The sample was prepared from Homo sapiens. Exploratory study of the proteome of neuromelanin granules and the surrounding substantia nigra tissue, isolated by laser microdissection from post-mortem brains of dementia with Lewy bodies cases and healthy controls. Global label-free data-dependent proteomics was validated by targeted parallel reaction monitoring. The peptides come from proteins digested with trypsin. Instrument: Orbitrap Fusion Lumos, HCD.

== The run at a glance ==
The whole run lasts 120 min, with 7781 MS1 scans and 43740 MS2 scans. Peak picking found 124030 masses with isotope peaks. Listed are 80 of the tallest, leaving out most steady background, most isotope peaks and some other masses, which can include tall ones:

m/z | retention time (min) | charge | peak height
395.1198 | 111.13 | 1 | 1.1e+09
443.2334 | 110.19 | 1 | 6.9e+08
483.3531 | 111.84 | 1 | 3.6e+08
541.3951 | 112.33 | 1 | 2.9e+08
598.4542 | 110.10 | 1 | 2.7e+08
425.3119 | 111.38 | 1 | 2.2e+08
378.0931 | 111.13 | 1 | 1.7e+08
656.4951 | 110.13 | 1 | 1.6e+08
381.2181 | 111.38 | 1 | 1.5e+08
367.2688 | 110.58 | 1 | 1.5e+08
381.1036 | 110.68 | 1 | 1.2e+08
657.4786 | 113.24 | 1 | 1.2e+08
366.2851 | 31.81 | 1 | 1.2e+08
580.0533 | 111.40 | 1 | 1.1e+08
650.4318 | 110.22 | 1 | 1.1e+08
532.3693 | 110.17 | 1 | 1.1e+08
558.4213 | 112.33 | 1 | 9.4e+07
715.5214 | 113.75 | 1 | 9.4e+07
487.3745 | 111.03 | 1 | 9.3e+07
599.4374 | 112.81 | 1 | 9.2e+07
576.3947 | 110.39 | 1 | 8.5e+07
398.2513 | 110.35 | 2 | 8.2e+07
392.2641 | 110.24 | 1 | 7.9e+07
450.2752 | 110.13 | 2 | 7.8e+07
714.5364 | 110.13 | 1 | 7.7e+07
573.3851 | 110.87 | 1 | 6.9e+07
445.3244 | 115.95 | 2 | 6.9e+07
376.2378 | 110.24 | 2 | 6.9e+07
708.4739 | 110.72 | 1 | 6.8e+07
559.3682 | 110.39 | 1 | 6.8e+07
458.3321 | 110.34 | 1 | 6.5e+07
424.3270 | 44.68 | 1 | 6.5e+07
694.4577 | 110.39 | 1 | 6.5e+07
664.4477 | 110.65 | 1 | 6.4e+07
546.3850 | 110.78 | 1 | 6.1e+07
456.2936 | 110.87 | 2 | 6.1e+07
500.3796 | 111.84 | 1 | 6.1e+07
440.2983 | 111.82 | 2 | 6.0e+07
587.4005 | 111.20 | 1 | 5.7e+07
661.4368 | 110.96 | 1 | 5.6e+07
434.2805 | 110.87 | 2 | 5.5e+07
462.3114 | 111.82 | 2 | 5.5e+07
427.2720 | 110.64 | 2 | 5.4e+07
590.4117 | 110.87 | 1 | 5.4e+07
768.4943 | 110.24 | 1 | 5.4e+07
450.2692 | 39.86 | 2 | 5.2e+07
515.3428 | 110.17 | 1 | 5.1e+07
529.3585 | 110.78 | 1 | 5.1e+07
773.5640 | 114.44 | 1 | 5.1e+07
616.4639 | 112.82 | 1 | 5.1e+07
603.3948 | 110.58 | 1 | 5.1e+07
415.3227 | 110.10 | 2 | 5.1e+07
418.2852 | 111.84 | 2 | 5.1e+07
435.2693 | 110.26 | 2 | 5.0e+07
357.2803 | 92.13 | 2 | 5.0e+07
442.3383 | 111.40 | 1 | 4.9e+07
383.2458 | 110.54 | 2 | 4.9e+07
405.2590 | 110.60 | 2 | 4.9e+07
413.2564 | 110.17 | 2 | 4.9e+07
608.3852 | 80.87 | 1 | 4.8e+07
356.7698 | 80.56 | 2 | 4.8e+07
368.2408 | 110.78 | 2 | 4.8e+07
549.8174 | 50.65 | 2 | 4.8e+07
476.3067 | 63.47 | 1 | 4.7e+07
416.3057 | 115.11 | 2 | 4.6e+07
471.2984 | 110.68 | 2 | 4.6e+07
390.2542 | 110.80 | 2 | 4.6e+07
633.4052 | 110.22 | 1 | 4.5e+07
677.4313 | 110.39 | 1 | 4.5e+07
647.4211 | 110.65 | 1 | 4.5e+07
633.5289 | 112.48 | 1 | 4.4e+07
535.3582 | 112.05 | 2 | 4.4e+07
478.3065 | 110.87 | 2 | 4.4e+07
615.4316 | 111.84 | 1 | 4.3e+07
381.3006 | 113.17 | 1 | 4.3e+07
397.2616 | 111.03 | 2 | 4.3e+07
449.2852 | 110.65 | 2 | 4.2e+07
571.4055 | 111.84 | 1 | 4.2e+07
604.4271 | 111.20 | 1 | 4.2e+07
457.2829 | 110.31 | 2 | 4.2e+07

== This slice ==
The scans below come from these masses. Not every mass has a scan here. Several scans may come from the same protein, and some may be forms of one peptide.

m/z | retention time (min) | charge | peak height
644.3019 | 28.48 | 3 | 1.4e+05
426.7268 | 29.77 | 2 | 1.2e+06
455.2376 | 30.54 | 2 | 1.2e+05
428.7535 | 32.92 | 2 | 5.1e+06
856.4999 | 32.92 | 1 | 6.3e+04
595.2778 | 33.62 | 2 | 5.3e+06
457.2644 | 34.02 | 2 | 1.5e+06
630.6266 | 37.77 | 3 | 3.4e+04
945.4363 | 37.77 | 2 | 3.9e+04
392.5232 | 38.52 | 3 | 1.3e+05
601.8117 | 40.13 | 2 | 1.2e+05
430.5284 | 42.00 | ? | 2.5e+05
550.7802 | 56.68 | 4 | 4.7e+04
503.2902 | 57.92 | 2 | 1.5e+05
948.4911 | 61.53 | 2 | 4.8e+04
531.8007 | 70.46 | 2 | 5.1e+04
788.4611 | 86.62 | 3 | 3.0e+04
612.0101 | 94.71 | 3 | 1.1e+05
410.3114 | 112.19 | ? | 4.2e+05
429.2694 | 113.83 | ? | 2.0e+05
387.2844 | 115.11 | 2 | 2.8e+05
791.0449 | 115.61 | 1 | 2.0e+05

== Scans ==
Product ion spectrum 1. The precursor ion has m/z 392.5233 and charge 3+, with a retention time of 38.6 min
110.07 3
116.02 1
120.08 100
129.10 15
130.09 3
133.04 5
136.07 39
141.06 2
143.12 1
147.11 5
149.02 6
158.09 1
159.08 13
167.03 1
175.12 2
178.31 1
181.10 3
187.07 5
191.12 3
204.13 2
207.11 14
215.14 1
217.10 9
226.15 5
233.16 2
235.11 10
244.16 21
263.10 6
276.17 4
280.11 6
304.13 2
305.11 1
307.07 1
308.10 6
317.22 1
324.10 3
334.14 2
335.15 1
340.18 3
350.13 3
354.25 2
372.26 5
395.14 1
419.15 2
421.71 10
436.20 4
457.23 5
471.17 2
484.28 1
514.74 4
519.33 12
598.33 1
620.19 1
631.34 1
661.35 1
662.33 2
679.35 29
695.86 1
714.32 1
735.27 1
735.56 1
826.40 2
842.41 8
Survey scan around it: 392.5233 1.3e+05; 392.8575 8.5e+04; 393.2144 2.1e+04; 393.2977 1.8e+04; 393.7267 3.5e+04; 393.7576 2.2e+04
Annotated peaks: 147.11: y1 +K, 244.16: y2 +P, 372.26: y3 +K, 519.33: y4 +F, 679.35: y5 +C[Carbamidomethyl], 340.18: y5++, 842.41: y6 +Y, 421.71: y6++, 457.23: y7++ +A, 514.74: y8++ +D, 263.10: b2 +FD, 334.14: b3 +A, 129.10: y1-H2O, 130.09: y1-NH3, 226.15: y2-H2O, 354.25: y3-H2O, 662.33: y5-NH3, 235.11: a2, 159.08: internal DA-CO, 187.07: internal DA, 276.17: internal FK, 280.11: internal C[Carbamidomethyl]F-CO, 308.10: internal C[Carbamidomethyl]F, 324.10: internal YC[Carbamidomethyl], 350.13: internal DAY, 395.14: internal AYC[Carbamidomethyl], 436.20: internal C[Carbamidomethyl]FK, 471.17: internal YC[Carbamidomethyl]F, 120.08: imm F, 133.04: imm C(cam), 136.07: imm Y
Candidate: FDAYC[Carbamidomethyl]FKPK
Probability correct: 0.99

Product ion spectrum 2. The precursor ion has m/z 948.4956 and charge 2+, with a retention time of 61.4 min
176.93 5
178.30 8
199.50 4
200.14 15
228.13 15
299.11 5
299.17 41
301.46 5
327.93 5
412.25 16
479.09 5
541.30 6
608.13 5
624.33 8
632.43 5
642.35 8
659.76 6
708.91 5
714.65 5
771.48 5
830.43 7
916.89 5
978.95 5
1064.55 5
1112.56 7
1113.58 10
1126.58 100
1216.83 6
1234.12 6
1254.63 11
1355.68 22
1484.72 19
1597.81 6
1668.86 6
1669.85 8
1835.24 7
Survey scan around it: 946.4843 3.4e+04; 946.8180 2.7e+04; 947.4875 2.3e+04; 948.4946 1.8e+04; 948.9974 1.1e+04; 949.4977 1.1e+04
Annotated peaks: 830.43: y8, 1126.58: y11 +PAQ, 1254.63: y12 +Q, 1355.68: y13 +T, 1484.72: y14 +E, 1597.81: y15 +I, 1668.86: y16 +A, 228.13: b2 +[Carbamidomethyl]-AV, 299.17: b3 +A, 412.25: b4 +I, 541.30: b5 +E, 642.35: b6 +T, 624.33: b6-H2O, 200.14: a2, 1669.85: y16 isotope
Candidate: [Carbamidomethyl]-AVAIETQPAQGELDAVAR
Probability correct: 0.40
Competing matches: anything else (0.60)

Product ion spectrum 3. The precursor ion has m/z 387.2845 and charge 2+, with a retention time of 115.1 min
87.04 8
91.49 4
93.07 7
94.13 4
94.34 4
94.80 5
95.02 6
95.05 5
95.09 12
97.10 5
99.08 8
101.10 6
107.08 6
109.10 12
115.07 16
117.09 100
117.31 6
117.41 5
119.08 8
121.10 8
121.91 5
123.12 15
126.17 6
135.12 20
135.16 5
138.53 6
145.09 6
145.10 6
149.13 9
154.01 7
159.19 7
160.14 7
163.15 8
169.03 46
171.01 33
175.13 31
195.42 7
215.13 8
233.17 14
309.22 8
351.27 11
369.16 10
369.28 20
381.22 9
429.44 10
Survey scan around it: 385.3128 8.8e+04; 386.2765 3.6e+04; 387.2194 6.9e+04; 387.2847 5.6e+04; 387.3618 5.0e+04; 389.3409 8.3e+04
Annotated peaks: none made
Candidate: not identified

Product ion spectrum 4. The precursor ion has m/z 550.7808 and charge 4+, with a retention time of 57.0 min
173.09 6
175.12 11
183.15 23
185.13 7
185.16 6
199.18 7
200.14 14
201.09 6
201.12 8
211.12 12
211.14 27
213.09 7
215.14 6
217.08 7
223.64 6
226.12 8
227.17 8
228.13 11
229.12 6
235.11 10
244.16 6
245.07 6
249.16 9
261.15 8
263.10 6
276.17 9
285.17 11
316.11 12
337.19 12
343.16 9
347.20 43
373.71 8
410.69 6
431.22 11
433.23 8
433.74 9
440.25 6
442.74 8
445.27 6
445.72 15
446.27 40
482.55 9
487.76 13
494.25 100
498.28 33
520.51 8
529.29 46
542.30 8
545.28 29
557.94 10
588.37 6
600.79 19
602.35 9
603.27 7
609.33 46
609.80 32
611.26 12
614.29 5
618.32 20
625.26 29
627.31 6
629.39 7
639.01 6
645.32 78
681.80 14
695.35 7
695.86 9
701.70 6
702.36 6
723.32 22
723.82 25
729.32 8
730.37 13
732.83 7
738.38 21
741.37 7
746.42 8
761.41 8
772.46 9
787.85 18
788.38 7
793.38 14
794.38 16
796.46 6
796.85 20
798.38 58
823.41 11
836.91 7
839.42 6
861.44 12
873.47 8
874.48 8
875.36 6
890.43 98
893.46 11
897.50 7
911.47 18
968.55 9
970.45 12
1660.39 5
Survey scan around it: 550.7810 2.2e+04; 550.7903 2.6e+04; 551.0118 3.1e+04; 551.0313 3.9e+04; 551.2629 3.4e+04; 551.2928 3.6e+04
Annotated peaks: 175.12: y1 +R, 618.32: y6, 746.42: y7 +K, 373.71: y7++, 861.44: y8 +D, 431.22: y8++, 487.76: y9++ +I, 545.28: y10++ +D, 609.80: y11++ +E, 645.32: y12++ +A, 730.37: y14++ +GL, 557.94: y16+++ +PD, 285.17: b2 +[Carbamidomethyl]-AR, 529.29: b4 +PF, 741.37: b6 +PD, 798.38: b7 +G, 911.47: b8 +L, 600.79: y11-H2O++, 893.46: b8-H2O, 316.11: internal AED, 498.28: internal RPFP, 627.31: internal PFPDGL
Candidate: [Carbamidomethyl]-ARPFPDGLAEDIDKGEVSAR
Probability correct: 0.60
Competing matches: anything else (0.40)

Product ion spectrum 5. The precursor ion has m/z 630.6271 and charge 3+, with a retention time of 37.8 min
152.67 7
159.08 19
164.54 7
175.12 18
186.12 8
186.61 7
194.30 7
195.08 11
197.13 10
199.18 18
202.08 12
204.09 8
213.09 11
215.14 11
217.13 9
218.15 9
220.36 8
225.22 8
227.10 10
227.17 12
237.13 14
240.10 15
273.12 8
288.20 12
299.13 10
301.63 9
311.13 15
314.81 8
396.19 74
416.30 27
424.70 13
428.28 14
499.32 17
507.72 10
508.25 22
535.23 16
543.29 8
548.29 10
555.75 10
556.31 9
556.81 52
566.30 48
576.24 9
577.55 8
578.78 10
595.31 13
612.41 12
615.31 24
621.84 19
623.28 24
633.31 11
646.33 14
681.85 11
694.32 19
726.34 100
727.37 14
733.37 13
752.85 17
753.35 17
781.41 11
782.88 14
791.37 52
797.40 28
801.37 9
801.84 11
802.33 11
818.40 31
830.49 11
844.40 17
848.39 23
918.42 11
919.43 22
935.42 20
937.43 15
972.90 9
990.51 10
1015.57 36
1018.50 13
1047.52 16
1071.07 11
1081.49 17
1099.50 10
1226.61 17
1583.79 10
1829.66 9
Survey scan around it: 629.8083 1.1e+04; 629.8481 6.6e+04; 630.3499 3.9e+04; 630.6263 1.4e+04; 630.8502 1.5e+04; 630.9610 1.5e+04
Annotated peaks: 175.12: y1 +R, 508.25: y4 +SVM[Oxidation], 623.28: y5 +D, 694.32: y6 +A, 791.37: y7 +P, 848.39: y8 +G, 424.70: y8++, 935.42: y9 +S, 299.13: b4, 396.19: b5 +P, 566.30: b7 +GL, 1099.50: b14, 727.37: y7-CH4SO, 548.29: b7-H2O, 937.43: b12-H2O, 1081.49: b14-H2O, 202.08: internal GSG
Candidate: SGPGPGLGSGSTSGPADSVM[Oxidation]R
Probability correct: 0.99

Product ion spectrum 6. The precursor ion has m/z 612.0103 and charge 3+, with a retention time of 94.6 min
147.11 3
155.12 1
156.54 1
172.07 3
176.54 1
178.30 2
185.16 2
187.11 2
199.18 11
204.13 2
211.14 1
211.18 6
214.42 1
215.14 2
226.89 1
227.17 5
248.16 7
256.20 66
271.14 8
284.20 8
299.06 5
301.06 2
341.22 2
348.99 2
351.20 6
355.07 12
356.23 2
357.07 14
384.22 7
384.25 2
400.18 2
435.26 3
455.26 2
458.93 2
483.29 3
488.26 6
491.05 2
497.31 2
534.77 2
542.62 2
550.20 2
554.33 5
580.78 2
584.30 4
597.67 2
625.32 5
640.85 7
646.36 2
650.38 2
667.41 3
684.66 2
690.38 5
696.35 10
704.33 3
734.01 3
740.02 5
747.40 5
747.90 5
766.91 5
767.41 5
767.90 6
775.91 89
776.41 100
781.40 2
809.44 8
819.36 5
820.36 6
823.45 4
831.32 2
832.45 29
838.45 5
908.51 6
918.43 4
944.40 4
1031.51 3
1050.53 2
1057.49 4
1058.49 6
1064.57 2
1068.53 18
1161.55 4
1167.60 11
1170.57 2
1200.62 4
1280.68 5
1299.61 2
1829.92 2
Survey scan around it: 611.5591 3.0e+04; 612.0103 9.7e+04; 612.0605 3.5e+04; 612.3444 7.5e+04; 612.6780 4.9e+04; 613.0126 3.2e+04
Annotated peaks: 147.11: y1 +K, 204.13: y2 +G, 351.20: y3 +F, 488.26: y4 +H, 625.32: y5 +H, 696.35: y6 +A, 809.44: y7 +L, 908.51: y8 +V, 1068.53: y9 +C[Carbamidomethyl], 534.77: y9++, 1167.60: y10 +V, 584.30: y10++, 1280.68: y11 +L, 640.85: y11++, 690.38: y12++ +V, 747.40: y13++ +N, 775.91: y14++ +G, 832.45: y15++ +L, 284.20: b2 +[Carbamidomethyl]-LL, 341.22: b3 +G, 455.26: b4 +N, 554.33: b5 +V, 667.41: b6 +L, 187.11: y2-NH3, 650.38: b6-NH3, 256.20: a2, 172.07: internal GN, 271.14: internal GNV, 384.22: internal LGNV, 747.90: y13++ isotope, 776.41: y14++ isotope
Candidate: [Carbamidomethyl]-LLGNVLVC[Carbamidomethyl]VLAHHFGK
Probability correct: 0.80
Competing matches: anything else (0.20)

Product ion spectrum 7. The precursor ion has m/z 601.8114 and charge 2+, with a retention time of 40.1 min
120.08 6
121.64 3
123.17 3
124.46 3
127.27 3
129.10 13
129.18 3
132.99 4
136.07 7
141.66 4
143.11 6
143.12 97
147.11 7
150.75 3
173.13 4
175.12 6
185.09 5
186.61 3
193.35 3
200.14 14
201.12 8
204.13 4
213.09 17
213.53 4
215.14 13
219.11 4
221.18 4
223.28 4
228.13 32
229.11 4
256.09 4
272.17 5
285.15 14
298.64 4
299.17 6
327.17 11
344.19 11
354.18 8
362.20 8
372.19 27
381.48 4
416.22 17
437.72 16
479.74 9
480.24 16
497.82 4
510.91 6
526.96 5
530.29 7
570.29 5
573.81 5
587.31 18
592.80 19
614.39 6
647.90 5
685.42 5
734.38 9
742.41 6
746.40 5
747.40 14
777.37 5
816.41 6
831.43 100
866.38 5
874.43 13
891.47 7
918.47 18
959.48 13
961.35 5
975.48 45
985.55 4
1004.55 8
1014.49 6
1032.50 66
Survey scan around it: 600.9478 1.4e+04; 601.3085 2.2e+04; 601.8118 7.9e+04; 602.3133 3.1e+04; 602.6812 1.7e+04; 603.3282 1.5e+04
Annotated peaks: 147.11: y1 +K, 204.13: y2 +G, 362.20: y4 +GT, 530.29: y6 +PA, 587.31: y7 +G, 734.38: y8 +F, 831.43: y9 +P, 416.22: y9++, 918.47: y10 +S, 975.48: y11 +G, 1032.50: y12 +G, 228.13: b2 +[Carbamidomethyl]-LG, 285.15: b3 +G, 372.19: b4 +S, 129.10: y1-H2O, 344.19: y4-H2O, 1014.49: y12-H2O, 354.18: b4-H2O, 143.12: a1, 200.14: a2, 592.80: prec-H2O++, 185.09: internal SP, 327.17: internal PAGT, 120.08: imm F
Candidate: [Carbamidomethyl]-LGGSPFGPAGTGK
Probability correct: 0.80
Competing matches: anything else (0.20)

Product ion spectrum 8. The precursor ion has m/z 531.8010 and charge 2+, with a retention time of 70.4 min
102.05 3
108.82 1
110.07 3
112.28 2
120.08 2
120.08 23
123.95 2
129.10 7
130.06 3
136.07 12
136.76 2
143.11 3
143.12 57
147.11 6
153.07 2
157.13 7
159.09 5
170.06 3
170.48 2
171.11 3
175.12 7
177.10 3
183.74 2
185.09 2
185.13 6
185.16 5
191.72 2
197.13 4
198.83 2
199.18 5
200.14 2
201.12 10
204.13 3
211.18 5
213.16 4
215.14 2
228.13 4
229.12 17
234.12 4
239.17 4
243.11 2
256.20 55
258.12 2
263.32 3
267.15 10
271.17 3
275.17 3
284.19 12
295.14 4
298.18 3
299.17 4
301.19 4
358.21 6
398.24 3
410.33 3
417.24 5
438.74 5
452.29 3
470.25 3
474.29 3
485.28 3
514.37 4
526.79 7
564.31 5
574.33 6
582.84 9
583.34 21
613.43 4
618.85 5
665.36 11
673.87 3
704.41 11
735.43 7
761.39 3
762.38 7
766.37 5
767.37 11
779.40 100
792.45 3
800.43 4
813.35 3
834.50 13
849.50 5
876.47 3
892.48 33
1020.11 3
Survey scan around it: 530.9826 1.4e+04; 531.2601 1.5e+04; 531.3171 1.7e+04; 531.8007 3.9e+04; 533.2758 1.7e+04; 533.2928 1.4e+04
Annotated peaks: 175.12: y1 +R, 417.24: y3 +LE, 564.31: y4 +F, 665.36: y5 +T, 779.40: y6 +N, 892.48: y7 +L, 171.11: b1 +[Carbamidomethyl]-L, 284.19: b2 +L, 398.24: b3 +N, 761.39: y6-H2O, 762.38: y6-NH3, 143.12: a1, 256.20: a2, 200.14: internal LN-CO, 228.13: internal LN, 102.05: imm E, 120.08: imm F
Candidate: [Carbamidomethyl]-LLNTFLER
Probability correct: 0.75
Competing matches: anything else (0.25)

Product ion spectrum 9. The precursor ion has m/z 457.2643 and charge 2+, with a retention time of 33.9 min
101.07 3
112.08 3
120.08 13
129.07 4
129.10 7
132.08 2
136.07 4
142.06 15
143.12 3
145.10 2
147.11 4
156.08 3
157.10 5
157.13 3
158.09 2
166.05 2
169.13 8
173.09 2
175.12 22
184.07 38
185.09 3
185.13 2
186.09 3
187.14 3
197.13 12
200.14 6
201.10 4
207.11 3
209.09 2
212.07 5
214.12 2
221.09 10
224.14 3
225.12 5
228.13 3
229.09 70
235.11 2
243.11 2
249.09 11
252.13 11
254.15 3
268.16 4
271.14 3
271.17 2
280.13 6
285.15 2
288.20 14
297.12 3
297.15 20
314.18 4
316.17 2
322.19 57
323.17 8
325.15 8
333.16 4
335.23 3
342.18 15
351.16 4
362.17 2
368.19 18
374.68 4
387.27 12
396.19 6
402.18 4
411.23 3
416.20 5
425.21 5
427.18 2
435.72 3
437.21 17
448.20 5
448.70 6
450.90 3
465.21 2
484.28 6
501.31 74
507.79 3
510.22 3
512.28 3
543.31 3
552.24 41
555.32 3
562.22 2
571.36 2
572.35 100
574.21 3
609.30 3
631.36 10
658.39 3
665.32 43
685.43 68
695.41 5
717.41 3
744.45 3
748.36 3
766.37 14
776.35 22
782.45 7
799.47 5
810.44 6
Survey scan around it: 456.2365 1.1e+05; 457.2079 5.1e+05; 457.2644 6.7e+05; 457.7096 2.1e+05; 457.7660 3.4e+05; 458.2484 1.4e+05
Annotated peaks: 175.12: y1 +R, 288.20: y2 +I, 387.27: y3 +V, 501.31: y4 +N, 572.35: y5 +A, 685.43: y6 +L, 799.47: y7 +N, 229.09: b2 +[Carbamidomethyl]-GN, 342.18: b3 +L, 158.09: y1-NH3, 271.17: y2-NH3, 484.28: y4-NH3, 555.32: y5-NH3, 782.45: y7-NH3, 212.07: b2-NH3, 325.15: b3-NH3, 396.19: b4-NH3, 510.22: b5-NH3, 609.30: b6-NH3, 201.10: a2, 314.18: a3, 157.13: internal LA-CO, 185.13: internal LA, 186.09: internal AN, 200.14: internal NL-CO, 214.12: internal NV, 228.13: internal NL, 285.15: internal ANV
Candidate: [Carbamidomethyl]-GNLANVIR
Probability correct: 0.70
Competing matches: anything else (0.30)

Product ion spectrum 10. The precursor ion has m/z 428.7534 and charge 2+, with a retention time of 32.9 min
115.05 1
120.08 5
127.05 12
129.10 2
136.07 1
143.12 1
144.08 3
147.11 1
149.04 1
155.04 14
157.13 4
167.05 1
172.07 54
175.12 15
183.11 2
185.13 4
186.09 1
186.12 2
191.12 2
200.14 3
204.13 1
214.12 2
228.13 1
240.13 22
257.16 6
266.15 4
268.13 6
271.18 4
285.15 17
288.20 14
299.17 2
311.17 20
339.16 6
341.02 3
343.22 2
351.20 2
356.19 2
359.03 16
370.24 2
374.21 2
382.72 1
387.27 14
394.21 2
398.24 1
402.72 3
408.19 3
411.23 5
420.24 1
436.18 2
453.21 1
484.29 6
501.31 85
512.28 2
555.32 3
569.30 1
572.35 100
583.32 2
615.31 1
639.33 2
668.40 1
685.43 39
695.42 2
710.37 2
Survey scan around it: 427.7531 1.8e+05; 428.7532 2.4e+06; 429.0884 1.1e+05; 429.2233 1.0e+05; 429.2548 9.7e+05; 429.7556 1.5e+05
Annotated peaks: 175.12: y1 +R, 288.20: y2 +I, 387.27: y3 +V, 501.31: y4 +N, 572.35: y5 +A, 685.43: y6 +L, 343.22: y6++, 172.07: b2 +GN, 285.15: b3 +L, 356.19: b4 +A, 569.30: b6 +NV, 271.18: y2-NH3, 370.24: y3-NH3, 484.29: y4-NH3, 555.32: y5-NH3, 668.40: y6-NH3, 155.04: b2-NH3, 268.13: b3-NH3, 339.16: b4-NH3, 453.21: b5-NH3, 144.08: a2, 257.16: a3, 420.24: prec-NH3++, 157.13: internal LA-CO, 185.13: internal LA, 186.09: internal AN, 186.12: internal NV-CO, 200.14: internal NL-CO, 214.12: internal NV, 228.13: internal NL, 299.17: internal NLA, 398.24: internal LANV
Candidate: GNLANVIR
Probability correct: 0.99

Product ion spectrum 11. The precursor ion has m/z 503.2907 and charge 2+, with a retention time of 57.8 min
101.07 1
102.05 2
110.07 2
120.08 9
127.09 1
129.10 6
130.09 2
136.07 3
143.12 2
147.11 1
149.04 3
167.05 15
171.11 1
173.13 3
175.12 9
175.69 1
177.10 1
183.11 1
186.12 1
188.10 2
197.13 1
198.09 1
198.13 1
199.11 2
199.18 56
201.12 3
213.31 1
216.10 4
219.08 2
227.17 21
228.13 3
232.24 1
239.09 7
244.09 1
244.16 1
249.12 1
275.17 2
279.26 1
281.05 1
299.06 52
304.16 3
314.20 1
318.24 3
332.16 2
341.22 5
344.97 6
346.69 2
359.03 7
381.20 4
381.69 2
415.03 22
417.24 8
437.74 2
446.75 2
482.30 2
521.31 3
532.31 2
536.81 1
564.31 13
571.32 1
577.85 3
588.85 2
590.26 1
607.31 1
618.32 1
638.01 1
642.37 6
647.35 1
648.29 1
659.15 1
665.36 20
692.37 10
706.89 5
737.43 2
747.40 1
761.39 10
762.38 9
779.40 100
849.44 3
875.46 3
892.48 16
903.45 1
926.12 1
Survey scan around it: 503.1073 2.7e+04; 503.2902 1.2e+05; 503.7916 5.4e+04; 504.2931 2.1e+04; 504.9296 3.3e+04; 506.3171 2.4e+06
Annotated peaks: 175.12: y1 +R, 304.16: y2 +E, 417.24: y3 +L, 564.31: y4 +F, 665.36: y5 +T, 779.40: y6 +N, 892.48: y7 +L, 446.75: y7++, 227.17: b2 +LL, 341.22: b3 +N, 647.35: y5-H2O, 761.39: y6-H2O, 762.38: y6-NH3, 381.20: y6-H2O++, 381.69: y6-NH3++, 875.46: y7-NH3, 437.74: y7-H2O++, 571.32: b5-H2O, 199.18: a2, 188.10: internal NT-CO, 198.09: internal NT-H2O, 216.10: internal NT, 228.13: internal LN, 249.12: internal TF, 102.05: imm E, 120.08: imm F
Candidate: LLNTFLER
Probability correct: 0.99

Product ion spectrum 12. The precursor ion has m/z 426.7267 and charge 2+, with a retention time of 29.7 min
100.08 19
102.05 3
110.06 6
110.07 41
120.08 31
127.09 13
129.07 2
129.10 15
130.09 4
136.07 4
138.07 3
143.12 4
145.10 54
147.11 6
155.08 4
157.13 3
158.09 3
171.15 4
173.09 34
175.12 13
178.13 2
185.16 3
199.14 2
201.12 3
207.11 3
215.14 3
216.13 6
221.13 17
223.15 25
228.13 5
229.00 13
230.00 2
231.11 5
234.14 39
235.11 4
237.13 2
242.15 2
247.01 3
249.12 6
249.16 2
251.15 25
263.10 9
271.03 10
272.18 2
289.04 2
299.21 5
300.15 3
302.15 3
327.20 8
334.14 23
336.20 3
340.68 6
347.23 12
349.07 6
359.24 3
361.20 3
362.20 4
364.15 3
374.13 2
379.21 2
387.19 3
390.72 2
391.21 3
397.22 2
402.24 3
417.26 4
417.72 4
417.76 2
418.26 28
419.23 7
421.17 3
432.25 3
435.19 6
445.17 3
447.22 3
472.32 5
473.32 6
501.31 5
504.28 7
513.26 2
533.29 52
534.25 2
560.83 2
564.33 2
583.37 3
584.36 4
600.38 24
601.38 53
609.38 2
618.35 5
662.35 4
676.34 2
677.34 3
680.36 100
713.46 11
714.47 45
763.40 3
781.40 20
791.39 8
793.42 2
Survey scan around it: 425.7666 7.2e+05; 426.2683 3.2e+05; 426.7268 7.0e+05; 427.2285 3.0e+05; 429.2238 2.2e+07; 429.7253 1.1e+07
Annotated peaks: 147.11: y1 +K, 234.14: y2 +S, 347.23: y3 +I, 418.26: y4 +A, 533.29: y5 +D, 680.36: y6 +F, 340.68: y6++, 781.40: y7 +T, 391.21: y7++, 173.09: b2 +AT, 435.19: b4 +FD, 129.10: y1-H2O, 130.09: y1-NH3, 216.13: y2-H2O, 201.12: y4-NH3++, 662.35: y6-H2O, 763.40: y7-H2O, 155.08: b2-H2O, 302.15: b3-H2O, 145.10: a2, 417.72: prec-H2O++, 221.13: internal TF-CO, 231.11: internal TF-H2O, 235.11: internal FD-CO, 249.12: internal TF, 263.10: internal FD, 300.15: internal DAI, 334.14: internal FDA, 364.15: internal TFD, 387.19: internal DAIS, 447.22: internal FDAI, 120.08: imm F
Candidate: ATFDAISK
Probability correct: 0.99

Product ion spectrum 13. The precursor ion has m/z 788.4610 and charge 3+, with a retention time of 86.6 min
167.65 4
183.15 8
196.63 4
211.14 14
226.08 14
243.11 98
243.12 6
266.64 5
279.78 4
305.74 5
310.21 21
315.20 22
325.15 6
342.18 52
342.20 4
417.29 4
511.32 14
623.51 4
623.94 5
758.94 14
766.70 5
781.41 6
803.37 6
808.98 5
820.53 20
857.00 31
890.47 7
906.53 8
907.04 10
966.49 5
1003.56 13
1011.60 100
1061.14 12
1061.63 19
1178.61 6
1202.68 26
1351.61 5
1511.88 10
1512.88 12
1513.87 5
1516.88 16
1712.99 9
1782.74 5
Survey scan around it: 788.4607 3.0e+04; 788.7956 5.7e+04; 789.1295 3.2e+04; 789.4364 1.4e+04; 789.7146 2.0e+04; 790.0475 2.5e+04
Annotated peaks: 315.20: y3 +PAK, 511.32: y5 +PV, 820.53: y8 +PLV, 1516.88: y14, 758.94: y14++, 1712.99: y16 +PV, 857.00: y16++, 906.53: y17++ +V, 1011.60: y19++ +PI, 1061.14: y20++ +V, 243.11: b2 +NQ, 342.18: b3 +V, 226.08: b2-NH3, 325.15: b3-NH3, 183.15: internal PI-CO, 211.14: internal PI, 310.21: internal VPI, 907.04: y17++ isotope, 1061.63: y20++ isotope
Candidate: NQVPIVPVPLKDQDPLVPVPAK
Probability correct: 0.90

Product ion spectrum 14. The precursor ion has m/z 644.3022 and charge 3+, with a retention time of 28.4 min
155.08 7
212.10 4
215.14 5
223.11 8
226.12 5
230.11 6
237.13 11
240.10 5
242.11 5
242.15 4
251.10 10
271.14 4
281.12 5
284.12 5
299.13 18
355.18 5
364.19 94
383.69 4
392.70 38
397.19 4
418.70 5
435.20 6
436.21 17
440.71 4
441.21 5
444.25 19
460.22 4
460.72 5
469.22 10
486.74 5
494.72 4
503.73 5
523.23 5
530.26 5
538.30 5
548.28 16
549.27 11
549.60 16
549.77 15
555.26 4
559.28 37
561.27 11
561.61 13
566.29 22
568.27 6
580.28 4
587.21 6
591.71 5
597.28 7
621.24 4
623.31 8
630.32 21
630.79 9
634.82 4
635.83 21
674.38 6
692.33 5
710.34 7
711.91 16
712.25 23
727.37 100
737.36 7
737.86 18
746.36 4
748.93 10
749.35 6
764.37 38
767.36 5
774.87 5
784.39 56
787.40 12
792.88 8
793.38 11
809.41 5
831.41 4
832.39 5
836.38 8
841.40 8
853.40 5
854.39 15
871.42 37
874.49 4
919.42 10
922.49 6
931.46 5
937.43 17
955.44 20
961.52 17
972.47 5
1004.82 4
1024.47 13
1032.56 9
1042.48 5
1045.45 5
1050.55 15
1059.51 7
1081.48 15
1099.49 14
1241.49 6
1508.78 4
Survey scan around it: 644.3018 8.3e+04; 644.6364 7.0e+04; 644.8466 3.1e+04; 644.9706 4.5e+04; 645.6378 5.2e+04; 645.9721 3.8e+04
Annotated peaks: none made
Candidate: no confident match

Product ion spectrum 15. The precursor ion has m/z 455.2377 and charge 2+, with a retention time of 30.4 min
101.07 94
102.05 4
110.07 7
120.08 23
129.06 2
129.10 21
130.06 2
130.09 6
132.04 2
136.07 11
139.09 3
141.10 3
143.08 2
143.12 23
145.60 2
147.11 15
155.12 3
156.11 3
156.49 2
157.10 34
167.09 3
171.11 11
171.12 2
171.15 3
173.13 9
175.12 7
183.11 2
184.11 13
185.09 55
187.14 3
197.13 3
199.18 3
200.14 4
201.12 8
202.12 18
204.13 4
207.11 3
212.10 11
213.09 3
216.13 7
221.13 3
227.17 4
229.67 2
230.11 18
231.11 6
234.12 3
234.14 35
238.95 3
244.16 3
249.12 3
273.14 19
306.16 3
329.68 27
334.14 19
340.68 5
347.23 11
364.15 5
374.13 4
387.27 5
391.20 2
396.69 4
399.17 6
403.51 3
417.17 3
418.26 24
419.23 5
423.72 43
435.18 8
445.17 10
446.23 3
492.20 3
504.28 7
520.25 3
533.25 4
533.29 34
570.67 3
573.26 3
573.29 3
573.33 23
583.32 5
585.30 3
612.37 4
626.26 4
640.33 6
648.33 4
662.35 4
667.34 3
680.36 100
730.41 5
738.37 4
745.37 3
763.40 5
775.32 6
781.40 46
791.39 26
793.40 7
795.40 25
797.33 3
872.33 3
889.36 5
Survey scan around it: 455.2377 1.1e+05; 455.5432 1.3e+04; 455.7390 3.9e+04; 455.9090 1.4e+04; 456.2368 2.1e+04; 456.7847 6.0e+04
Against scan 12, this peptide measures about 57.02 Da heavier. The peaks in common include that scan's y1, y2, y3, y4, y5, y6, y6++ and y7. Moved by the same mass: scan 12's b2 to 230.11, b4 to 492.20.
Annotated peaks: 147.11: y1 +K, 234.14: y2 +S, 347.23: y3 +I, 418.26: y4 +A, 533.29: y5 +D, 680.36: y6 +F, 340.68: y6++, 781.40: y7 +T, 129.06: b1 +[Carbamidomethyl]-A, 230.11: b2 +T, 492.20: b4 +FD, 129.10: y1-H2O, 130.09: y1-NH3, 216.13: y2-H2O, 201.12: y4-NH3++, 662.35: y6-H2O, 763.40: y7-H2O, 212.10: b2-H2O, 101.07: a1, 202.12: a2, 446.23: prec-H2O++, 221.13: internal TF-CO, 231.11: internal TF-H2O, 249.12: internal TF, 334.14: internal FDA, 364.15: internal TFD, 435.18: internal TFDA, 120.08: imm F
Candidate: [Carbamidomethyl]-ATFDAISK
Probability correct: 0.85
Competing matches: anything else (0.15)

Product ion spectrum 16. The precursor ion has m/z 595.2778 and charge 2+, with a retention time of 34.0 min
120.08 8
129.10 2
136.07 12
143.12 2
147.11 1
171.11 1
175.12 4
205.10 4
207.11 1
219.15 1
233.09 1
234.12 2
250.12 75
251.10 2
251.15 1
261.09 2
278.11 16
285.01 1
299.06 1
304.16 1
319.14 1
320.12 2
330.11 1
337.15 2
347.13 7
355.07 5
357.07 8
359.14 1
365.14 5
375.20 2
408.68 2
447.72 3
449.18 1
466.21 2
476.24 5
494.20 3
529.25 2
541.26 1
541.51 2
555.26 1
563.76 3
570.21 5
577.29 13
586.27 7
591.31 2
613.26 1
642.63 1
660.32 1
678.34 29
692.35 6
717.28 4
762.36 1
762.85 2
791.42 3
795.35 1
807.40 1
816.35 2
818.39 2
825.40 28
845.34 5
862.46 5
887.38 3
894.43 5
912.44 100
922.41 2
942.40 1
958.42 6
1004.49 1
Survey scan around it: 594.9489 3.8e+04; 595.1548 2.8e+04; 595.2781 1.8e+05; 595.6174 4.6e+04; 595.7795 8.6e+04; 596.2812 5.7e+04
Annotated peaks: 175.12: y1 +R, 304.16: y2 +E, 375.20: y3 +A, 476.24: y4 +T, 577.29: y5 +T, 678.34: y6 +T, 825.40: y7 +F, 912.44: y8 +S, 278.11: b2 +[Carbamidomethyl]-GY, 365.14: b3 +S, 613.26: b5 +FT, 660.32: y6-H2O, 807.40: y7-H2O, 894.43: y8-H2O, 447.72: y8-H2O++, 529.25: y9-H2O++, 347.13: b3-H2O, 494.20: b4-H2O, 250.12: a2, 337.15: a3, 586.27: prec-H2O++, 233.09: internal YS-H2O, 251.10: internal YS, 120.08: imm F, 136.07: imm Y
Candidate: [Carbamidomethyl]-GYSFTTTAER
Probability correct: 0.60
Competing matches: anything else (0.40)

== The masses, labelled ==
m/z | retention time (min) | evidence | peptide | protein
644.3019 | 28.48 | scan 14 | unknown | -
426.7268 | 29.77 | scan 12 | ATFDAISK | RPS2
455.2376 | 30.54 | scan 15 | [Carbamidomethyl]-ATFDAISK | RPS2
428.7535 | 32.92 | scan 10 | GNLANVIR | SLC25A4 (or a close relative)
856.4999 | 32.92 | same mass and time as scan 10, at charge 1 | GNLANVIR | SLC25A4 (or a close relative)
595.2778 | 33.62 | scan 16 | [Carbamidomethyl]-GYSFTTTAER (uncertain) | ACTG1 (or a close relative), if the peptide is right
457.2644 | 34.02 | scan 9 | [Carbamidomethyl]-GNLANVIR (uncertain) | SLC25A4 (or a close relative), if the peptide is right
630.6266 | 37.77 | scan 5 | SGPGPGLGSGSTSGPADSVM[Oxidation]R | MAP6
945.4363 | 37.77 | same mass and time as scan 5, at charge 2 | SGPGPGLGSGSTSGPADSVM[Oxidation]R | MAP6
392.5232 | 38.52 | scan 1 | FDAYC[Carbamidomethyl]FKPK | VCAN
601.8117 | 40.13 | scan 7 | [Carbamidomethyl]-LGGSPFGPAGTGK (uncertain) | DYNC1H1, if the peptide is right
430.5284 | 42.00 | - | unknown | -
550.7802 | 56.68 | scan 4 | [Carbamidomethyl]-ARPFPDGLAEDIDKGEVSAR (uncertain) | EEF2, if the peptide is right
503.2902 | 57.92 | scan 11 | LLNTFLER | DYNC1H1
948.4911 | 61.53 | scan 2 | [Carbamidomethyl]-AVAIETQPAQGELDAVAR (only a guess) | MAP6, if the peptide is right
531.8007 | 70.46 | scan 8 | [Carbamidomethyl]-LLNTFLER (uncertain) | DYNC1H1, if the peptide is right
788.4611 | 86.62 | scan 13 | NQVPIVPVPLKDQDPLVPVPAK | MAP6
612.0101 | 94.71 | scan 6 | [Carbamidomethyl]-LLGNVLVC[Carbamidomethyl]VLAHHFGK (uncertain) | HBB (or a close relative), if the peptide is right
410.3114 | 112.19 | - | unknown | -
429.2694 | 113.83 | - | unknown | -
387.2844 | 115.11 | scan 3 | unknown | -
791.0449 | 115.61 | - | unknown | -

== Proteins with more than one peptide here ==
- Scans 5 and 13: 2 peptides of Microtubule-associated protein 6 (MAP6, Q96JE9). These scans cover residues 102-122 and 748-769 of its 813 residues. Scan 2 may belong here too.